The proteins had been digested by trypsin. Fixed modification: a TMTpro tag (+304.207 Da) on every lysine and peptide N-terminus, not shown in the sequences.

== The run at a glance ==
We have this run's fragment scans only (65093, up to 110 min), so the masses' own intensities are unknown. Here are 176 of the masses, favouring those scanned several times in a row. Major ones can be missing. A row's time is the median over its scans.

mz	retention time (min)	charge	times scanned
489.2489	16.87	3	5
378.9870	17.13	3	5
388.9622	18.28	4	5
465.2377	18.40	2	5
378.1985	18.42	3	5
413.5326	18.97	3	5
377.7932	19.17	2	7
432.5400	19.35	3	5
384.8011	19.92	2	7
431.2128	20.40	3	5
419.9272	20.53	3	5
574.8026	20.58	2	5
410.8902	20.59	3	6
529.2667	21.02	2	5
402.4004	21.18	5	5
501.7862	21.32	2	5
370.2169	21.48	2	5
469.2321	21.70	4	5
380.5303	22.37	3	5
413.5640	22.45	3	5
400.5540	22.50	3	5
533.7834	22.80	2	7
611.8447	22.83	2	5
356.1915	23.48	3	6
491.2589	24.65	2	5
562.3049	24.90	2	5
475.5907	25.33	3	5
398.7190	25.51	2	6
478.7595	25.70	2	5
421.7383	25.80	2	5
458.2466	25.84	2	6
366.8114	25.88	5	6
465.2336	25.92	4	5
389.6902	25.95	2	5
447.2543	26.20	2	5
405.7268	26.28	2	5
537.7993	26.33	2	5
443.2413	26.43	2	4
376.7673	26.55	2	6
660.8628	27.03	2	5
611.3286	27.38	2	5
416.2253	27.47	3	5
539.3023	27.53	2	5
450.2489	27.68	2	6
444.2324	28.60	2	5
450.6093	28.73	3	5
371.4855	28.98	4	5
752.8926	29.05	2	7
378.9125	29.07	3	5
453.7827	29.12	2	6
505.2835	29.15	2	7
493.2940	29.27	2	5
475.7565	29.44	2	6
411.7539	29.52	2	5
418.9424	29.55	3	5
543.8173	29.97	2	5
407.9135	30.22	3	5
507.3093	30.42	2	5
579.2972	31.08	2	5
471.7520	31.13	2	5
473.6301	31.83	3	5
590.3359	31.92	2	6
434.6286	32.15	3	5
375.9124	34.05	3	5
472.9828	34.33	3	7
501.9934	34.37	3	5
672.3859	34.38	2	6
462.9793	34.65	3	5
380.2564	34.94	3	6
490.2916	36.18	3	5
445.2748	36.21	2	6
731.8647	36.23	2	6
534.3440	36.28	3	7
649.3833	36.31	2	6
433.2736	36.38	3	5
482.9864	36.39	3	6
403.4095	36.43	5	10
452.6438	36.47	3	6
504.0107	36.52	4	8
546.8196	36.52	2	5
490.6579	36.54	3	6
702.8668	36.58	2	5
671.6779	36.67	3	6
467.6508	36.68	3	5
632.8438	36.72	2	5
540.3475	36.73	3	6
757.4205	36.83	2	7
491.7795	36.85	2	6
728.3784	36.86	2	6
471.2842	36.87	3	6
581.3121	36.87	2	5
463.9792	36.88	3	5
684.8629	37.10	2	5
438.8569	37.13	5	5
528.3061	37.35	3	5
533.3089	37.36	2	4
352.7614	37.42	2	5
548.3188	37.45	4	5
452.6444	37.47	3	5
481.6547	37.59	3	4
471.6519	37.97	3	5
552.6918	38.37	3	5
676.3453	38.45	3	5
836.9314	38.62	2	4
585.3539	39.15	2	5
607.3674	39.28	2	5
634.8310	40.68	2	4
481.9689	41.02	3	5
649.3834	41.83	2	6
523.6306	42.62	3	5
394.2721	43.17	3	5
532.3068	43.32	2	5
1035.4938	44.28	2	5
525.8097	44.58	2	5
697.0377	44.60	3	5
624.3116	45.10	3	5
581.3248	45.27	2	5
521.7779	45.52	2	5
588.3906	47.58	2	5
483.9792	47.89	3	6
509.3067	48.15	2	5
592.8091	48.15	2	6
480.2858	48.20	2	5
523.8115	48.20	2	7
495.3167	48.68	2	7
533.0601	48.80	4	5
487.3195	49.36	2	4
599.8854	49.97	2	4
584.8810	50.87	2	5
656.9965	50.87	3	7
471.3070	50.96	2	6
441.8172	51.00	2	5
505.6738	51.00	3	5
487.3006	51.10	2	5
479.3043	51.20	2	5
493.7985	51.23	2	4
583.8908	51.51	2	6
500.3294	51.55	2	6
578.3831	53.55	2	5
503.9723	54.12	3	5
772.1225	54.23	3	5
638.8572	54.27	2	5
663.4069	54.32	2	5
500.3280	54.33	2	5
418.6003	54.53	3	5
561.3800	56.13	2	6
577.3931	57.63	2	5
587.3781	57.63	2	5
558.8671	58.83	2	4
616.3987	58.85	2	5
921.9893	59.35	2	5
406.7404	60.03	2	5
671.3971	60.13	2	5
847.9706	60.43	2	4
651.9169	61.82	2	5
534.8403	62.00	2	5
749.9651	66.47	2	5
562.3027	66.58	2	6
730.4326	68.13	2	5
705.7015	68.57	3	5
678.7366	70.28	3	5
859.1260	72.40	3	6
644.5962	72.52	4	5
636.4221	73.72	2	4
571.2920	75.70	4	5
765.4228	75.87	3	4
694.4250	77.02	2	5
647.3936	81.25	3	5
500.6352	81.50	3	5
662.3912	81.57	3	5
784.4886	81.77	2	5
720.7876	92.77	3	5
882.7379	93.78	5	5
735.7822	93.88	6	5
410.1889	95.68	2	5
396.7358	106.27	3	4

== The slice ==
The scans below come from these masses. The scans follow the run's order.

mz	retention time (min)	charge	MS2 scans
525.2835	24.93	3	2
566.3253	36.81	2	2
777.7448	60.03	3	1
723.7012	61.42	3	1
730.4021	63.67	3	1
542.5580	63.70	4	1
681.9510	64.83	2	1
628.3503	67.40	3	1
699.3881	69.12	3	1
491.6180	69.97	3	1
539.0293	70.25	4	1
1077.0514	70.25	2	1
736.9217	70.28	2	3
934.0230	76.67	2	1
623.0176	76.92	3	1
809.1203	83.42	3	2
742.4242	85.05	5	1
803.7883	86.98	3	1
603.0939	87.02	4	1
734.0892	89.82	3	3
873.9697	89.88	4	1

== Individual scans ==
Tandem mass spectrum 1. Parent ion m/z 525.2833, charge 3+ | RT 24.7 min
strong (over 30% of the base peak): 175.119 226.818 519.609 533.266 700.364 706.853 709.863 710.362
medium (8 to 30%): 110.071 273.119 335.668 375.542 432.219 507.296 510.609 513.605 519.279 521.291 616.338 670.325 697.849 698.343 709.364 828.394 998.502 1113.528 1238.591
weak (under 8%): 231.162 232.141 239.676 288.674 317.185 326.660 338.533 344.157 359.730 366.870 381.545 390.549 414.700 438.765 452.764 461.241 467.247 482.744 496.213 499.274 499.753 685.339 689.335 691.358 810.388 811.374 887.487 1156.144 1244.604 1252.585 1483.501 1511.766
Best match: RDGIGTHTAADR
Confidence in the match: 0.99
Peak identities:
y1: 175.12
y4: 432.22
y5: 533.27
y6: 670.33
y6^2: 335.67
y8: 828.39
y8^2: 414.70
y10: 998.50
y10^2: 499.75
y11: 1113.53
b1^2: 231.16
b2^2: 288.67
b3^2: 317.19
b6^2: 452.76
b7^2: 521.29
b11^2: 700.36
y2-NH3: 273.12
y3-NH3: 344.16
y6-H2O^2: 326.66
y8-H2O: 810.39
y8-NH3: 811.37
b3-NH3: 616.34
b6-NH3: 887.49
b11-H2O^2: 691.36
prec-H2O^3: 519.28
prec-NH3^3: 519.61
imm(H): 110.07

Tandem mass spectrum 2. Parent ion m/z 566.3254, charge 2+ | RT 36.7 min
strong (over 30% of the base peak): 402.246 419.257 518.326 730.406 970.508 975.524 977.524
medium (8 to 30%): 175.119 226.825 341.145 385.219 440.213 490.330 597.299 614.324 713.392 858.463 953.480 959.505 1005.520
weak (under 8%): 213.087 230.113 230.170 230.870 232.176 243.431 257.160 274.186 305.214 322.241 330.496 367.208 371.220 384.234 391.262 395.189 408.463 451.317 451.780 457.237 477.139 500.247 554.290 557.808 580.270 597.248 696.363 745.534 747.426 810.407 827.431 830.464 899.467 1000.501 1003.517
Best match: NVPDQVR
Confidence in the match: 0.98
Peak identities:
y1: 175.12
y2: 274.19
y3: 402.25
y5: 614.32
y6: 713.39
b1: 419.26
b2: 518.33
b4: 730.41
b5: 858.46
y2-NH3: 257.16
y3-H2O: 384.23
y3-NH3: 385.22
y4-NH3: 500.25
y5-NH3: 597.30
y6-NH3: 696.36
a1: 391.26
a2: 490.33
a5: 830.46
prec-NH3^2: 557.81
internal PD: 213.09
internal PDQ: 341.15
internal VPDQ: 440.21
intact tag: 305.21

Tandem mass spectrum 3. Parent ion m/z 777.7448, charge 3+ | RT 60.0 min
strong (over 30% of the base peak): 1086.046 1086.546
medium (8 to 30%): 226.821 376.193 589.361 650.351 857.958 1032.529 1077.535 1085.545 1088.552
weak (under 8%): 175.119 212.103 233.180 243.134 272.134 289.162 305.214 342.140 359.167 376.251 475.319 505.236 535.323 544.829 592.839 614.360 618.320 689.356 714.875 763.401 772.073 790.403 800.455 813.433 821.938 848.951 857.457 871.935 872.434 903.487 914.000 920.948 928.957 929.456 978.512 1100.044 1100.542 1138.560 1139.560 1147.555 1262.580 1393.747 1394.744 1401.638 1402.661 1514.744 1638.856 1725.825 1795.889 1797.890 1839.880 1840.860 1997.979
Best match: AVNPNIRDDELTAIESNR
Confidence in the match: 0.99
Peak identities:
y1: 175.12
y2: 289.16
y3: 376.19
y4: 505.24
y5: 618.32
y6: 689.36
y7: 790.40
y8: 903.49
y9: 1032.53
y10: 1147.56
y11: 1262.58
y15^2: 871.94
y16^2: 928.96
b1: 376.25
b2: 475.32
b3: 589.36
b5: 800.46
b7^2: 535.32
b8^2: 592.84
b9^2: 650.35
b10^2: 714.88
b12^2: 821.94
b13^2: 857.46
b14^2: 914.00
b15^2: 978.51
y2-NH3: 272.13
y3-NH3: 359.17
y13-NH3: 1514.74
y15-NH3: 1725.83
y16-NH3: 1839.88
b13-NH3^2: 848.95
prec-NH3^3: 772.07
intact tag: 305.21
b13^2 iso1: 857.96
y16^2 iso1: 929.46

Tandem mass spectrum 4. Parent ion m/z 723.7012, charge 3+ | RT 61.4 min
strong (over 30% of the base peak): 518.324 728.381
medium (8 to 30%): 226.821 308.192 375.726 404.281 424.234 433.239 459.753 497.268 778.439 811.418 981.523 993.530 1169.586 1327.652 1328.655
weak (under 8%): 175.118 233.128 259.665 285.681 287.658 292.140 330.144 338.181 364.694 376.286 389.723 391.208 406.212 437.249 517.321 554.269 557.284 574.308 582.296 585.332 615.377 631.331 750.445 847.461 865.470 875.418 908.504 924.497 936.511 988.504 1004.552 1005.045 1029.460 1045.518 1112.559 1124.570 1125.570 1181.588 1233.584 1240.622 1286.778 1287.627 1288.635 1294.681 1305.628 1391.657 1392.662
Best match: VNPYSAGMGLM[+15.9949]PGHVYR
Confidence in the match: 0.99
Peak identities:
y1: 175.12
y2: 338.18
y3: 437.25
y4: 574.31
y4^2: 287.66
y5: 631.33
y6: 728.38
y6^2: 364.69
y7: 875.42
y8: 988.50
y9: 1045.52
y11: 1233.58
y13: 1391.66
b1: 404.28
b2: 518.32
b3: 615.38
b4: 778.44
b5: 865.47
b6: 936.51
b7: 993.53
b8: 1124.57
b9: 1181.59
b10: 1294.68
y4-NH3: 557.28
y7-CH4SO: 811.42
y8-CH4SO: 924.50
y9-CH4SO: 981.52
y10-CH4SO: 1112.56
y11-CH4SO: 1169.59
y12-CH4SO: 1240.62
y13-CH4SO: 1327.65
b5-H2O: 847.46
a1: 376.29
a4: 750.45
internal PGH: 292.14
internal PGHV: 391.21
internal PGHVY: 554.27
b8 iso1: 1125.57
y13-CH4SO iso1: 1328.66
y13 iso1: 1392.66

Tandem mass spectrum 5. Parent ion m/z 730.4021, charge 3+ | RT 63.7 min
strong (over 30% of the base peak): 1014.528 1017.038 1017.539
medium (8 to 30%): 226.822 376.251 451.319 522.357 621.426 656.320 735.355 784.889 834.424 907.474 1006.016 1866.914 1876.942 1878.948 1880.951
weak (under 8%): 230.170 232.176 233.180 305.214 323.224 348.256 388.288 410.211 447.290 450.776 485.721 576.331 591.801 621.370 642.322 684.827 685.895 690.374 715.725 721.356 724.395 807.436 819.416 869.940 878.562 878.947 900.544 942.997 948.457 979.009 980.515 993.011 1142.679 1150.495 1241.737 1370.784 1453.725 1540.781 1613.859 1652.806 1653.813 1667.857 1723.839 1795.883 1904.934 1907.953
Best match: AAENEEVIEGTVVAK + a sodium ion in place of a proton (+21.982 Da) (site open)
Confidence in the match: 0.90
Peak identities:
y1: 451.32
y2: 522.36
y3: 621.43
y6: 878.56
y8: 1142.68
y9: 1241.74
y9^2: 621.37
y10: 1370.78
y10^2: 685.90
y12: 1613.86
y12^2: 807.44
y14^2: 907.47
b1: 376.25
b2: 447.29
b3: 576.33
b4: 690.37
b5: 819.42
b6: 948.46
a1: 348.26
prec-H2O^3: 724.40
intact tag: 305.21

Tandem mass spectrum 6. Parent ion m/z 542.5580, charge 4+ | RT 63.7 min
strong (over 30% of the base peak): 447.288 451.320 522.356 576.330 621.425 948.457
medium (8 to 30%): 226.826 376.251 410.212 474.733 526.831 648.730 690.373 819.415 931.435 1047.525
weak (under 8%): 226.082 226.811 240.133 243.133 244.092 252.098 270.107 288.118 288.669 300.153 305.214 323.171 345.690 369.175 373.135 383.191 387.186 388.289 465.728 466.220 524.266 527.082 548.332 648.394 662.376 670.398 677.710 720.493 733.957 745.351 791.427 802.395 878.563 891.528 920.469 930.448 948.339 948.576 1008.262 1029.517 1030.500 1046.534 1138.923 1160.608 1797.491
Against scan 5, this peptide measures about 21.98 Da lighter. Recurring here: that scan's b3, b4, b5, b6, y1, y2, y3 and y6.
Best match: AAENEEVIEGTVVAK
Confidence in the match: 0.99
Peak identities:
y1: 451.32
y2: 522.36
y3: 621.43
y4: 720.49
y6: 878.56
b1: 376.25
b2: 447.29
b3: 576.33
b4: 690.37
b5: 819.42
b6: 948.46
b7: 1047.53
b8: 1160.61
b5-NH3: 802.40
b6-H2O: 930.45
b6-NH3: 931.44
b7-H2O: 1029.52
b7-NH3: 1030.50
a3: 548.33
a4: 662.38
a6: 920.47
internal EN-H2O: 226.08
internal IE: 243.13
internal EN: 244.09
internal EGT-H2O: 270.11
internal EGT: 288.12
internal IEG: 300.15
internal ENE: 373.14
internal EGTV: 387.19
intact tag: 305.21

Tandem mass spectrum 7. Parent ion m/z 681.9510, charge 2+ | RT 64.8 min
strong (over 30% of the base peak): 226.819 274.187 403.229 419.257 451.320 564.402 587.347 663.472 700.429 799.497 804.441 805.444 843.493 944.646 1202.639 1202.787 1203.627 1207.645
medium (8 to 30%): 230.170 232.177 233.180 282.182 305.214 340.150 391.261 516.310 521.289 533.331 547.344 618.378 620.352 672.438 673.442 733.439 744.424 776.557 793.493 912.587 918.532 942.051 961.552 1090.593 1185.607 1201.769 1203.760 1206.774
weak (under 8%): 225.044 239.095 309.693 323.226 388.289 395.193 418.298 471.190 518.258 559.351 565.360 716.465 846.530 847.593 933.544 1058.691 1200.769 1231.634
Best match: NPAIVLK
Confidence in the match: 0.99
Peak identities:
y1: 451.32
y2: 564.40
y3: 663.47
y4: 776.56
y5: 847.59
y6: 944.65
b1: 419.26
b2: 516.31
b3: 587.35
b4: 700.43
b5: 799.50
b6: 912.59
a1: 391.26
a3: 559.35
a4: 672.44
prec-NH3^2: 673.44
internal PAI: 282.18
intact tag: 305.21
Probably co-isolated: TDVLIDEVR (2+, m/z 682.39): y2 274.19, y3 403.23, y4 518.26, b2 521.29, b4 733.44, y6 744.42, y7 843.49, b5 846.53, b6 961.55, b7 1090.59

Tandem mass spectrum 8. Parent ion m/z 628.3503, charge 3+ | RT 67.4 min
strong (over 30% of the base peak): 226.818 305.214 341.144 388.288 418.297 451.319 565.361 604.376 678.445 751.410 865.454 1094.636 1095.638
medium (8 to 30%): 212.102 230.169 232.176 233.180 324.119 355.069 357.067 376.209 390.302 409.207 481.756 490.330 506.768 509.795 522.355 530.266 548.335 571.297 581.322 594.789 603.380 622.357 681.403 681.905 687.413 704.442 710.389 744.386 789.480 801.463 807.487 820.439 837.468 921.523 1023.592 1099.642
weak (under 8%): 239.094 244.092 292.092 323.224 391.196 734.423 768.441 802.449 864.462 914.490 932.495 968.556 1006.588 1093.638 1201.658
Best match: IWM[+15.9949]NPNELNK
Confidence in the match: 0.99
Peak identities:
y1: 451.32
y2: 565.36
y3: 678.45
y4: 807.49
y5: 921.52
y6^2: 509.80
b1: 418.30
b2: 604.38
b3: 751.41
b4: 865.45
y2-NH3: 548.34
y4-H2O: 789.48
b3-CH4SO: 687.41
a1: 390.30
internal NP: 212.10
internal NE: 244.09
internal PNE: 341.14
intact tag: 305.21

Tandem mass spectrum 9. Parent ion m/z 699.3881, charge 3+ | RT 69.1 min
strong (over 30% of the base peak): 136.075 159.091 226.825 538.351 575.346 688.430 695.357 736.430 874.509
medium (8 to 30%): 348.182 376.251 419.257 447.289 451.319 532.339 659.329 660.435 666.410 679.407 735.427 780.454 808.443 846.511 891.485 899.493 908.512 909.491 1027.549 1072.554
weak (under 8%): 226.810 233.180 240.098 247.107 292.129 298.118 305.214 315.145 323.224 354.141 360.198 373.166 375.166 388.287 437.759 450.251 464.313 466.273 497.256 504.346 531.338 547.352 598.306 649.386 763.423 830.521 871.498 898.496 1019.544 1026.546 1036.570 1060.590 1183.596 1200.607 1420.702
Best match: AAQIWWQQNQSK
Confidence in the match: 0.99
Peak identities:
y1: 451.32
y2: 538.35
y3: 666.41
y4: 780.45
y5: 908.51
y6: 1036.57
b1: 376.25
b2: 447.29
b3: 575.35
b4: 688.43
b5: 874.51
b6: 1060.59
y3-NH3: 649.39
y4-NH3: 763.42
y5-NH3: 891.49
y6-NH3: 1019.54
a3: 547.35
a4: 660.44
a5: 846.51
internal WQ: 315.15
internal WW: 373.17
imm(W): 159.09
intact tag: 305.21
Probably co-isolated: NIFGYQYTIPTHQGR (3+, m/z 700.37): y3 360.20, y4 497.26, b2 532.34, y5 598.31, b3 679.41, y6 695.36, b4 736.43, y7 808.44, b5 899.49, y8 909.49, b6 1027.55, y9 1072.55, y10 1200.61, y12 1420.70

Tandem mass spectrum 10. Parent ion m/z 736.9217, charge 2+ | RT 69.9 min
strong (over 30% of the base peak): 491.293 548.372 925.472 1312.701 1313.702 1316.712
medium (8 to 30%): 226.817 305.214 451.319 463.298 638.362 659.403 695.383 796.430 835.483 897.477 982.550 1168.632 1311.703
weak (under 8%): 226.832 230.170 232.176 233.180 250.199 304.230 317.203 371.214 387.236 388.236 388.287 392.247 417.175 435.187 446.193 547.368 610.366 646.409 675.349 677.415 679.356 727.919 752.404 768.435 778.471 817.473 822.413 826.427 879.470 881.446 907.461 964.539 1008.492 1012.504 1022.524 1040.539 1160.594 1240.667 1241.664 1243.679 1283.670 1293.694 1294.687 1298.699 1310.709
Best match: WFGTEPK
Confidence in the match: 0.99
Peak identities:
y1: 451.32
y2: 548.37
y3: 677.42
y5: 835.48
y6: 982.55
b1: 491.29
b2: 638.36
b3: 695.38
b4: 796.43
b5: 925.47
b6: 1022.52
y3-H2O: 659.40
y5-H2O: 817.47
y6-H2O: 964.54
b5-H2O: 907.46
a1: 463.30
a2: 610.37
a4: 768.44
a5: 897.48
prec-H2O^2: 727.92
internal FGTE: 435.19
intact tag: 305.21

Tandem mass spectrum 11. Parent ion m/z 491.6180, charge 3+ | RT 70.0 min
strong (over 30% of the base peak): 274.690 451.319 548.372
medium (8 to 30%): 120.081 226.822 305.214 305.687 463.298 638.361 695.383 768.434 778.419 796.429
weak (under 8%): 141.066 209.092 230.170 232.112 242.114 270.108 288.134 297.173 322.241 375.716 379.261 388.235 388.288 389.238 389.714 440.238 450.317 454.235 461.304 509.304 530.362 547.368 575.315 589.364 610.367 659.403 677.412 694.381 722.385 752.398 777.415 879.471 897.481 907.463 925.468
The same neutral mass as scan 10, at another charge and at about the same time. The peaks in common include that scan's b2, b3, b4, b5, y1, y2 and y3.
Best match: WFGTEPK
Confidence in the match: 0.98
Peak identities:
y1: 451.32
y2: 548.37
y2^2: 274.69
y3: 677.41
b2: 638.36
b3: 695.38
b4: 796.43
b5: 925.47
y2-H2O: 530.36
y3-H2O: 659.40
b4-H2O: 778.42
b5-H2O: 907.46
a1: 463.30
a2: 610.37
a4: 768.43
a5: 897.48
imm(F): 120.08
intact tag: 305.21

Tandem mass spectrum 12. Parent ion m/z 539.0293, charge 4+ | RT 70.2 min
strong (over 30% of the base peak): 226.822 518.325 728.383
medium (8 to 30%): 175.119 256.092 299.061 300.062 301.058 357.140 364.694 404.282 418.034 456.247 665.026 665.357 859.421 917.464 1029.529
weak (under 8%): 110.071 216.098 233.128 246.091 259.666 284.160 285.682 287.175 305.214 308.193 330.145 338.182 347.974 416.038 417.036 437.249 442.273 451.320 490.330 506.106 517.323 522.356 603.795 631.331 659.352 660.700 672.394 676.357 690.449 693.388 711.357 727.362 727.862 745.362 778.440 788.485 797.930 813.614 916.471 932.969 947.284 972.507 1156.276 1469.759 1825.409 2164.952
Against scan 4, the neutral mass is about 15.99 Da lighter. The peaks in common include scan 4's b2, b4, y1, y2, y3, y5, y6 and y6^2. Moved by the same mass: scan 4's y7 to 859.42, y8 to 972.51, y9 to 1029.53.
Best match: VNPYSAGMGLMPGHVYR
Confidence in the match: 0.99
Peak identities:
y1: 175.12
y2: 338.18
y3: 437.25
y5: 631.33
y6: 728.38
y6^2: 364.69
y7: 859.42
y8: 972.51
y9: 1029.53
b1: 404.28
b2: 518.33
b4: 778.44
y6-NH3: 711.36
a2: 490.33
internal SAG: 216.10
internal GMG: 246.09
imm(H): 110.07
intact tag: 305.21

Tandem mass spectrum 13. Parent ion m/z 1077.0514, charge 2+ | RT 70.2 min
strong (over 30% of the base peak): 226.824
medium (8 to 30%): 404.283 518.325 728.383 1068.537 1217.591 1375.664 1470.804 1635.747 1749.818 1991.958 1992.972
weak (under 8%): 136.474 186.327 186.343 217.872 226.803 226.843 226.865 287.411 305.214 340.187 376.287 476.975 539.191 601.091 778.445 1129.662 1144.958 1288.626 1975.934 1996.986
Same neutral mass as scan 12, in a different charge state and at about the same time. The peaks in common include scan 12's b1, b2, b4 and y6.
Best match: VNPYSAGMGLMPGHVYR
Confidence in the match: 0.90
Peak identities:
y6: 728.38
y11: 1217.59
y12: 1288.63
y13: 1375.66
y16: 1749.82
b1: 404.28
b2: 518.33
b4: 778.45
a1: 376.29
prec-NH3^2: 1068.54
intact tag: 305.21

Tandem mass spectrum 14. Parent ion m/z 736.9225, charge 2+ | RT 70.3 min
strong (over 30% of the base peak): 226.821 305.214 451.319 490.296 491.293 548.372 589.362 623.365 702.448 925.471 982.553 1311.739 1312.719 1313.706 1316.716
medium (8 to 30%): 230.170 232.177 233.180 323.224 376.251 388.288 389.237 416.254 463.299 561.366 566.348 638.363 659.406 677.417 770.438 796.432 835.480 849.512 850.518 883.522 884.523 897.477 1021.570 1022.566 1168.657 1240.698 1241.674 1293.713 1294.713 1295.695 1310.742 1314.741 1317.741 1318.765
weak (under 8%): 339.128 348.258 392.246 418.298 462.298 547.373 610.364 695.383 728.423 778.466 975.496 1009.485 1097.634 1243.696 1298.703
Same precursor as scan 10 and at about the same time. The peaks in common include that scan's b3, b4, b5, y1, y2, y3, y5 and y6.
Best match: WFGTEPK
Confidence in the match: 0.99
Peak identities:
y1: 451.32
y2: 548.37
y3: 677.42
y4: 778.47
y5: 835.48
y6: 982.55
b1: 491.29
b2: 638.36
b3: 695.38
b4: 796.43
b5: 925.47
y3-H2O: 659.41
a1: 463.30
a2: 610.36
a5: 897.48
intact tag: 305.21
Probably co-isolated: ANVLFGDK (2+, m/z 736.44): b2 490.30, y2 566.35, b3 589.36, y3 623.37, b4 702.45, y4 770.44, b5 849.51, y5 883.52

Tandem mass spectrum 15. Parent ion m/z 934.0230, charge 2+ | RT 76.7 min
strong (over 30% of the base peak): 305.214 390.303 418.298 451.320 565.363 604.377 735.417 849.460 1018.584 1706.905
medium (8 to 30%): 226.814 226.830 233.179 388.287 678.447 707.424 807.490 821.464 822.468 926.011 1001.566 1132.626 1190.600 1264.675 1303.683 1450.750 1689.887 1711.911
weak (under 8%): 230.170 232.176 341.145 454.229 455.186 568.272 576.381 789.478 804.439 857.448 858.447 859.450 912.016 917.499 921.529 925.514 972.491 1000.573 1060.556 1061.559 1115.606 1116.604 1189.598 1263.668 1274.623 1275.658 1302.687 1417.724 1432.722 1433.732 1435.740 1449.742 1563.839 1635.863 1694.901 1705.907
Compared with scan 8, the neutral mass is about 16.00 Da lighter. The peaks in common include that scan's b1, b2, y1, y2, y3, y4 and y5. Moved by the same mass: scan 8's b3 to 735.42, b4 to 849.46.
Best match: IWMNPNELNK
Confidence in the match: 0.99
Peak identities:
y1: 451.32
y2: 565.36
y3: 678.45
y4: 807.49
y5: 921.53
y6: 1018.58
y7: 1132.63
y8: 1263.67
y9: 1449.74
b1: 418.30
b2: 604.38
b3: 735.42
b4: 849.46
b6: 1060.56
b7: 1189.60
b8: 1302.69
y4-H2O: 789.48
y6-H2O: 1000.57
y6-NH3: 1001.57
y7-NH3: 1115.61
y9-NH3: 1432.72
a1: 390.30
a2: 576.38
a3: 707.42
a4: 821.46
prec-NH3^2: 925.51
internal PNE: 341.15
internal PNEL: 454.23
internal NPNE: 455.19
internal PNELN: 568.27
intact tag: 305.21
a4 iso1: 822.47
y7-NH3 iso1: 1116.60
y9-NH3 iso1: 1433.73

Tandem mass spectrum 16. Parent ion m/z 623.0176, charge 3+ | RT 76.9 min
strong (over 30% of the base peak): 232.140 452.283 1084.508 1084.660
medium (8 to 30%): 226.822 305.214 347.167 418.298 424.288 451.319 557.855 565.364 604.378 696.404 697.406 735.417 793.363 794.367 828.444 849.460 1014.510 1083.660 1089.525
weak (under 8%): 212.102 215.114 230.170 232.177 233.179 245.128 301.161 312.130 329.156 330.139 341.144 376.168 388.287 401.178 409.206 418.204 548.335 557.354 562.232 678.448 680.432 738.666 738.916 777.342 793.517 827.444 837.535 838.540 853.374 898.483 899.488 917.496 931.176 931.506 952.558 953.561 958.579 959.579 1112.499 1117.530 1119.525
Same neutral mass as scan 15, in a different charge state and at about the same time. The peaks in common include that scan's b1, b2, b3, b4, y1, y2 and y3.
Best match: IWMNPNELNK
Confidence in the match: 0.90
Peak identities:
y1: 451.32
y2: 565.36
y3: 678.45
b1: 418.30
b2: 604.38
b3: 735.42
b4: 849.46
y2-NH3: 548.34
intact tag: 305.21

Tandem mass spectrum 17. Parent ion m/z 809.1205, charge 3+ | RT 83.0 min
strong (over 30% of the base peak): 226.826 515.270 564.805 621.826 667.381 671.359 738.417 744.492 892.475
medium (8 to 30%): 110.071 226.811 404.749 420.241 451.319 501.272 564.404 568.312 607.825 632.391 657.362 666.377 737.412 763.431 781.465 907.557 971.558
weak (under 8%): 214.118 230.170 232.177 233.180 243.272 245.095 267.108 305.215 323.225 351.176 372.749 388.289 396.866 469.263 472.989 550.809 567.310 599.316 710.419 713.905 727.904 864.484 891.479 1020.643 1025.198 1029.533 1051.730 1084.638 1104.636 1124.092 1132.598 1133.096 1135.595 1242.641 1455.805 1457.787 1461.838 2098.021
Best match: DVLMEHVNVLYPM[+15.9949]LK
Confidence in the match: 0.99
Peak identities:
y1: 451.32
y2: 564.40
y4^2: 404.75
y5: 971.56
y6: 1084.64
b1: 420.24
b3: 632.39
b4: 763.43
b5: 892.48
b6: 1029.53
b6^2: 515.27
b7^2: 564.81
b8: 1242.64
b8^2: 621.83
b9^2: 671.36
b10^2: 727.90
y4-CH4SO: 744.49
y4-CH4SO^2: 372.75
y5-CH4SO: 907.56
y6-CH4SO: 1020.64
a5: 864.48
internal VN: 214.12
internal PM[+15.9949]: 245.10
internal EH: 267.11
internal HVN: 351.18
imm(H): 110.07
intact tag: 305.22

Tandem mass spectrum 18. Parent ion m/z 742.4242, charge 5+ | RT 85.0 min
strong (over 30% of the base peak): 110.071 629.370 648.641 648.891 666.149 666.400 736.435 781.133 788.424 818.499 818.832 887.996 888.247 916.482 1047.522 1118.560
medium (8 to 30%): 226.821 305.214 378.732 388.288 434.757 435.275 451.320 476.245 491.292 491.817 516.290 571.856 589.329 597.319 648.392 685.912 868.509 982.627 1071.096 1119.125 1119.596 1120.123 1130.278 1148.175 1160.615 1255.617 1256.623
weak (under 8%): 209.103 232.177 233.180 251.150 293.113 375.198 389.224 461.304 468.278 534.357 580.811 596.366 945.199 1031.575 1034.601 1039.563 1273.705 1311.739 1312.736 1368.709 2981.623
Best match: YEIKDLTPPKEILHAMQAQITAER
Confidence in the match: 0.99
Peak identities:
y3: 375.20
y4: 476.25
y5: 589.33
y7: 788.42
y8: 916.48
y9: 1047.52
y10: 1118.56
y11: 1255.62
y12: 1368.71
y17^2: 1119.13
b1: 468.28
b2: 597.32
b4^2: 571.86
b5^2: 629.37
b6^2: 685.91
b7^2: 736.44
b13^3: 818.50
internal PPKEIL: 982.63
imm(H): 110.07
intact tag: 305.21
b13^3 iso1: 818.83
y11 iso1: 1256.62

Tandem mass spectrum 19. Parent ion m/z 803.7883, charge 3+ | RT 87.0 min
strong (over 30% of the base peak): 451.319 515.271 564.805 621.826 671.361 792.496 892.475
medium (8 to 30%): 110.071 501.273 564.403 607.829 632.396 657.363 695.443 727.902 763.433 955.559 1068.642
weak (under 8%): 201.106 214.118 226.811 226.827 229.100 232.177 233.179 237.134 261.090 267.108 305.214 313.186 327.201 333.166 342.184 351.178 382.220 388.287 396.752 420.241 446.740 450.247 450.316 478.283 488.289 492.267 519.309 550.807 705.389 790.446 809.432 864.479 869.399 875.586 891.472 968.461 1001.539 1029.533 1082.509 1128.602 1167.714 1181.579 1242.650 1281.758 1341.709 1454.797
Against scan 17, the neutral mass is about 16.00 Da lighter. The peaks in common include that scan's b6^2, b7^2, b8, b8^2, b9^2, b10^2, y1 and y2. Shifted by that mass, divided by the ion's charge: scan 17's y4^2 to 396.75, y5 to 955.56, y6 to 1068.64.
Best match: DVLMEHVNVLYPMLK
Confidence in the match: 0.99
Peak identities:
y1: 451.32
y2: 564.40
y3: 695.44
y4: 792.50
y4^2: 396.75
y5: 955.56
y5^2: 478.28
y6: 1068.64
y7: 1167.71
y8: 1281.76
b1: 420.24
b2: 519.31
b3: 632.40
b4: 763.43
b5: 892.48
b6: 1029.53
b6^2: 515.27
b7: 1128.60
b7^2: 564.81
b8: 1242.65
b8^2: 621.83
b9: 1341.71
b9^2: 671.36
b10: 1454.80
b10^2: 727.90
b11^2: 809.43
a5: 864.48
a6: 1001.54
internal PM-CO: 201.11
internal VN: 214.12
internal PM: 229.10
internal HV: 237.13
internal ME: 261.09
internal EH: 267.11
internal VNV: 313.19
internal NVL: 327.20
internal PML: 342.18
internal HVN: 351.18
internal HVNV: 450.25
imm(H): 110.07
intact tag: 305.21

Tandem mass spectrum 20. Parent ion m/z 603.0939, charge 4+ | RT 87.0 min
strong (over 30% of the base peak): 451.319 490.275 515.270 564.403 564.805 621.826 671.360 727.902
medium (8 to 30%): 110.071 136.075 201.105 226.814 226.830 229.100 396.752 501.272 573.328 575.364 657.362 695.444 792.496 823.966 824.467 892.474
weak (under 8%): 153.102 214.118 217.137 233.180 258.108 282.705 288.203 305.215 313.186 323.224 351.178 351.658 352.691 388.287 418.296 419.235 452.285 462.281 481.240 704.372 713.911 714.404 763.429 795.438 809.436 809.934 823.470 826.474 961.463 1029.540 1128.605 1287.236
The same neutral mass as scan 19, in a different charge state and at about the same time. Recurring here: scan 19's b9^2, b10^2, b11^2, y1, y2, y3, y4 and y4^2.
Best match: DVLMEHVNVLYPMLK
Confidence in the match: 0.99
Peak identities:
y1: 451.32
y2: 564.40
y2^2: 282.71
y3: 695.44
y4: 792.50
y4^2: 396.75
y11^2: 823.97
b4: 763.43
b5: 892.47
b6: 1029.54
b6^2: 515.27
b7: 1128.61
b7^2: 564.81
b8^2: 621.83
b9^2: 671.36
b10^2: 727.90
b11^2: 809.44
internal PM-CO: 201.11
internal VN: 214.12
internal PM: 229.10
internal VNV: 313.19
internal HVN: 351.18
imm(H): 110.07
imm(Y): 136.08
intact tag: 305.22
b11^2 iso1: 809.93
y11^2 iso1: 824.47

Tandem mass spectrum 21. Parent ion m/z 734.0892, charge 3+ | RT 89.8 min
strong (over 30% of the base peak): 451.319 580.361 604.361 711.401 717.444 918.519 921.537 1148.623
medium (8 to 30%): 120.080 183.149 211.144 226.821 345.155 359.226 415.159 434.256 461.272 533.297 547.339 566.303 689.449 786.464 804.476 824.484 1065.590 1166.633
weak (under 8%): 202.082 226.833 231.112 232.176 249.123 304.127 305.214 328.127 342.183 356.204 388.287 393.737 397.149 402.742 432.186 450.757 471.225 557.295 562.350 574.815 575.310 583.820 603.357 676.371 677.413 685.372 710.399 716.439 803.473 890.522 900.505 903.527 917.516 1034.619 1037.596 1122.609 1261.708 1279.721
Best match: EIGISNFTIPLMEK
Confidence in the match: 0.99
Peak identities:
y1: 451.32
y2: 580.36
y3: 711.40
y3^2: 356.20
y4: 824.48
y5: 921.54
y5^2: 461.27
y6: 1034.62
b1: 434.26
b2: 547.34
b3: 604.36
b4: 717.44
b5: 804.48
b6: 918.52
b7: 1065.59
b8: 1166.63
b9: 1279.72
y2-H2O: 562.35
y5-H2O: 903.53
b5-H2O: 786.46
b6-H2O: 900.51
b8-H2O: 1148.62
b9-H2O: 1261.71
a4: 689.45
a6: 890.52
a7: 1037.60
internal IP-CO: 183.15
internal SN: 202.08
internal IP: 211.14
internal FT-H2O: 231.11
internal FT: 249.12
internal PLM: 342.18
internal PLME: 471.23
imm(F): 120.08
intact tag: 305.21

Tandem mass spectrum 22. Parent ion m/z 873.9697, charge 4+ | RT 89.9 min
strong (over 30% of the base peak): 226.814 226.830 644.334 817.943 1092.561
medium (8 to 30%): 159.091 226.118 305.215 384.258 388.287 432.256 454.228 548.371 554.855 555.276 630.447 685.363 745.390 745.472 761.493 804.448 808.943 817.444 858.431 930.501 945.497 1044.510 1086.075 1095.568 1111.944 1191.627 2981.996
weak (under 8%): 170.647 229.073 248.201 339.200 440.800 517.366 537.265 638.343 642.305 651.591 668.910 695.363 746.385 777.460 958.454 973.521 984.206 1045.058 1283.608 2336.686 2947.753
Best match: AFDGYWGTKPQIDTLVFSITPDASVR
Confidence in the match: 0.90
Peak identities:
y4: 432.26
y6: 644.33
y7: 745.39
y9: 945.50
y10: 1092.56
y11: 1191.63
y15^2: 817.44
b3: 638.34
b4: 695.36
b5: 858.43
b6: 1044.51
b9^2: 817.94
b11^2: 930.50
b9-H2O^2: 808.94
b14-H2O^2: 1086.08
internal PQ: 226.12
internal PQI: 339.20
internal PQID: 454.23
internal PQIDT: 555.28
internal WGTK: 777.46
imm(W): 159.09
intact tag: 305.22

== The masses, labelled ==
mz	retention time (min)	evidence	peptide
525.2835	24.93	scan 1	RDGIGTHTAADR
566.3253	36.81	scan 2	NVPDQVR
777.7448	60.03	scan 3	AVNPNIRDDELTAIESNR
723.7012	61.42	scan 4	VNPYSAGMGLM[+15.9949]PGHVYR
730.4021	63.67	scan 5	AAENEEVIEGTVVAK with a sodium ion in place of a proton (+21.982 Da) (unlocalised)
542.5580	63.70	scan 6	AAENEEVIEGTVVAK
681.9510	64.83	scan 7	NPAIVLK
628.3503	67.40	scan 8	IWM[+15.9949]NPNELNK
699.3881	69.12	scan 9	AAQIWWQQNQSK
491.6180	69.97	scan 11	WFGTEPK
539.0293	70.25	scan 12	VNPYSAGMGLMPGHVYR
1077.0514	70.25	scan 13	VNPYSAGMGLMPGHVYR
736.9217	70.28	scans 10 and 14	WFGTEPK
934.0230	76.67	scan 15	IWMNPNELNK
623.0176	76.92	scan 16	IWMNPNELNK
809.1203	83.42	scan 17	DVLMEHVNVLYPM[+15.9949]LK
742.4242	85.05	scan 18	YEIKDLTPPKEILHAMQAQITAER
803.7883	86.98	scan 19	DVLMEHVNVLYPMLK
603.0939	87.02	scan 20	DVLMEHVNVLYPMLK
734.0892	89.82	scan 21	EIGISNFTIPLMEK
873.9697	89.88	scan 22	AFDGYWGTKPQIDTLVFSITPDASVR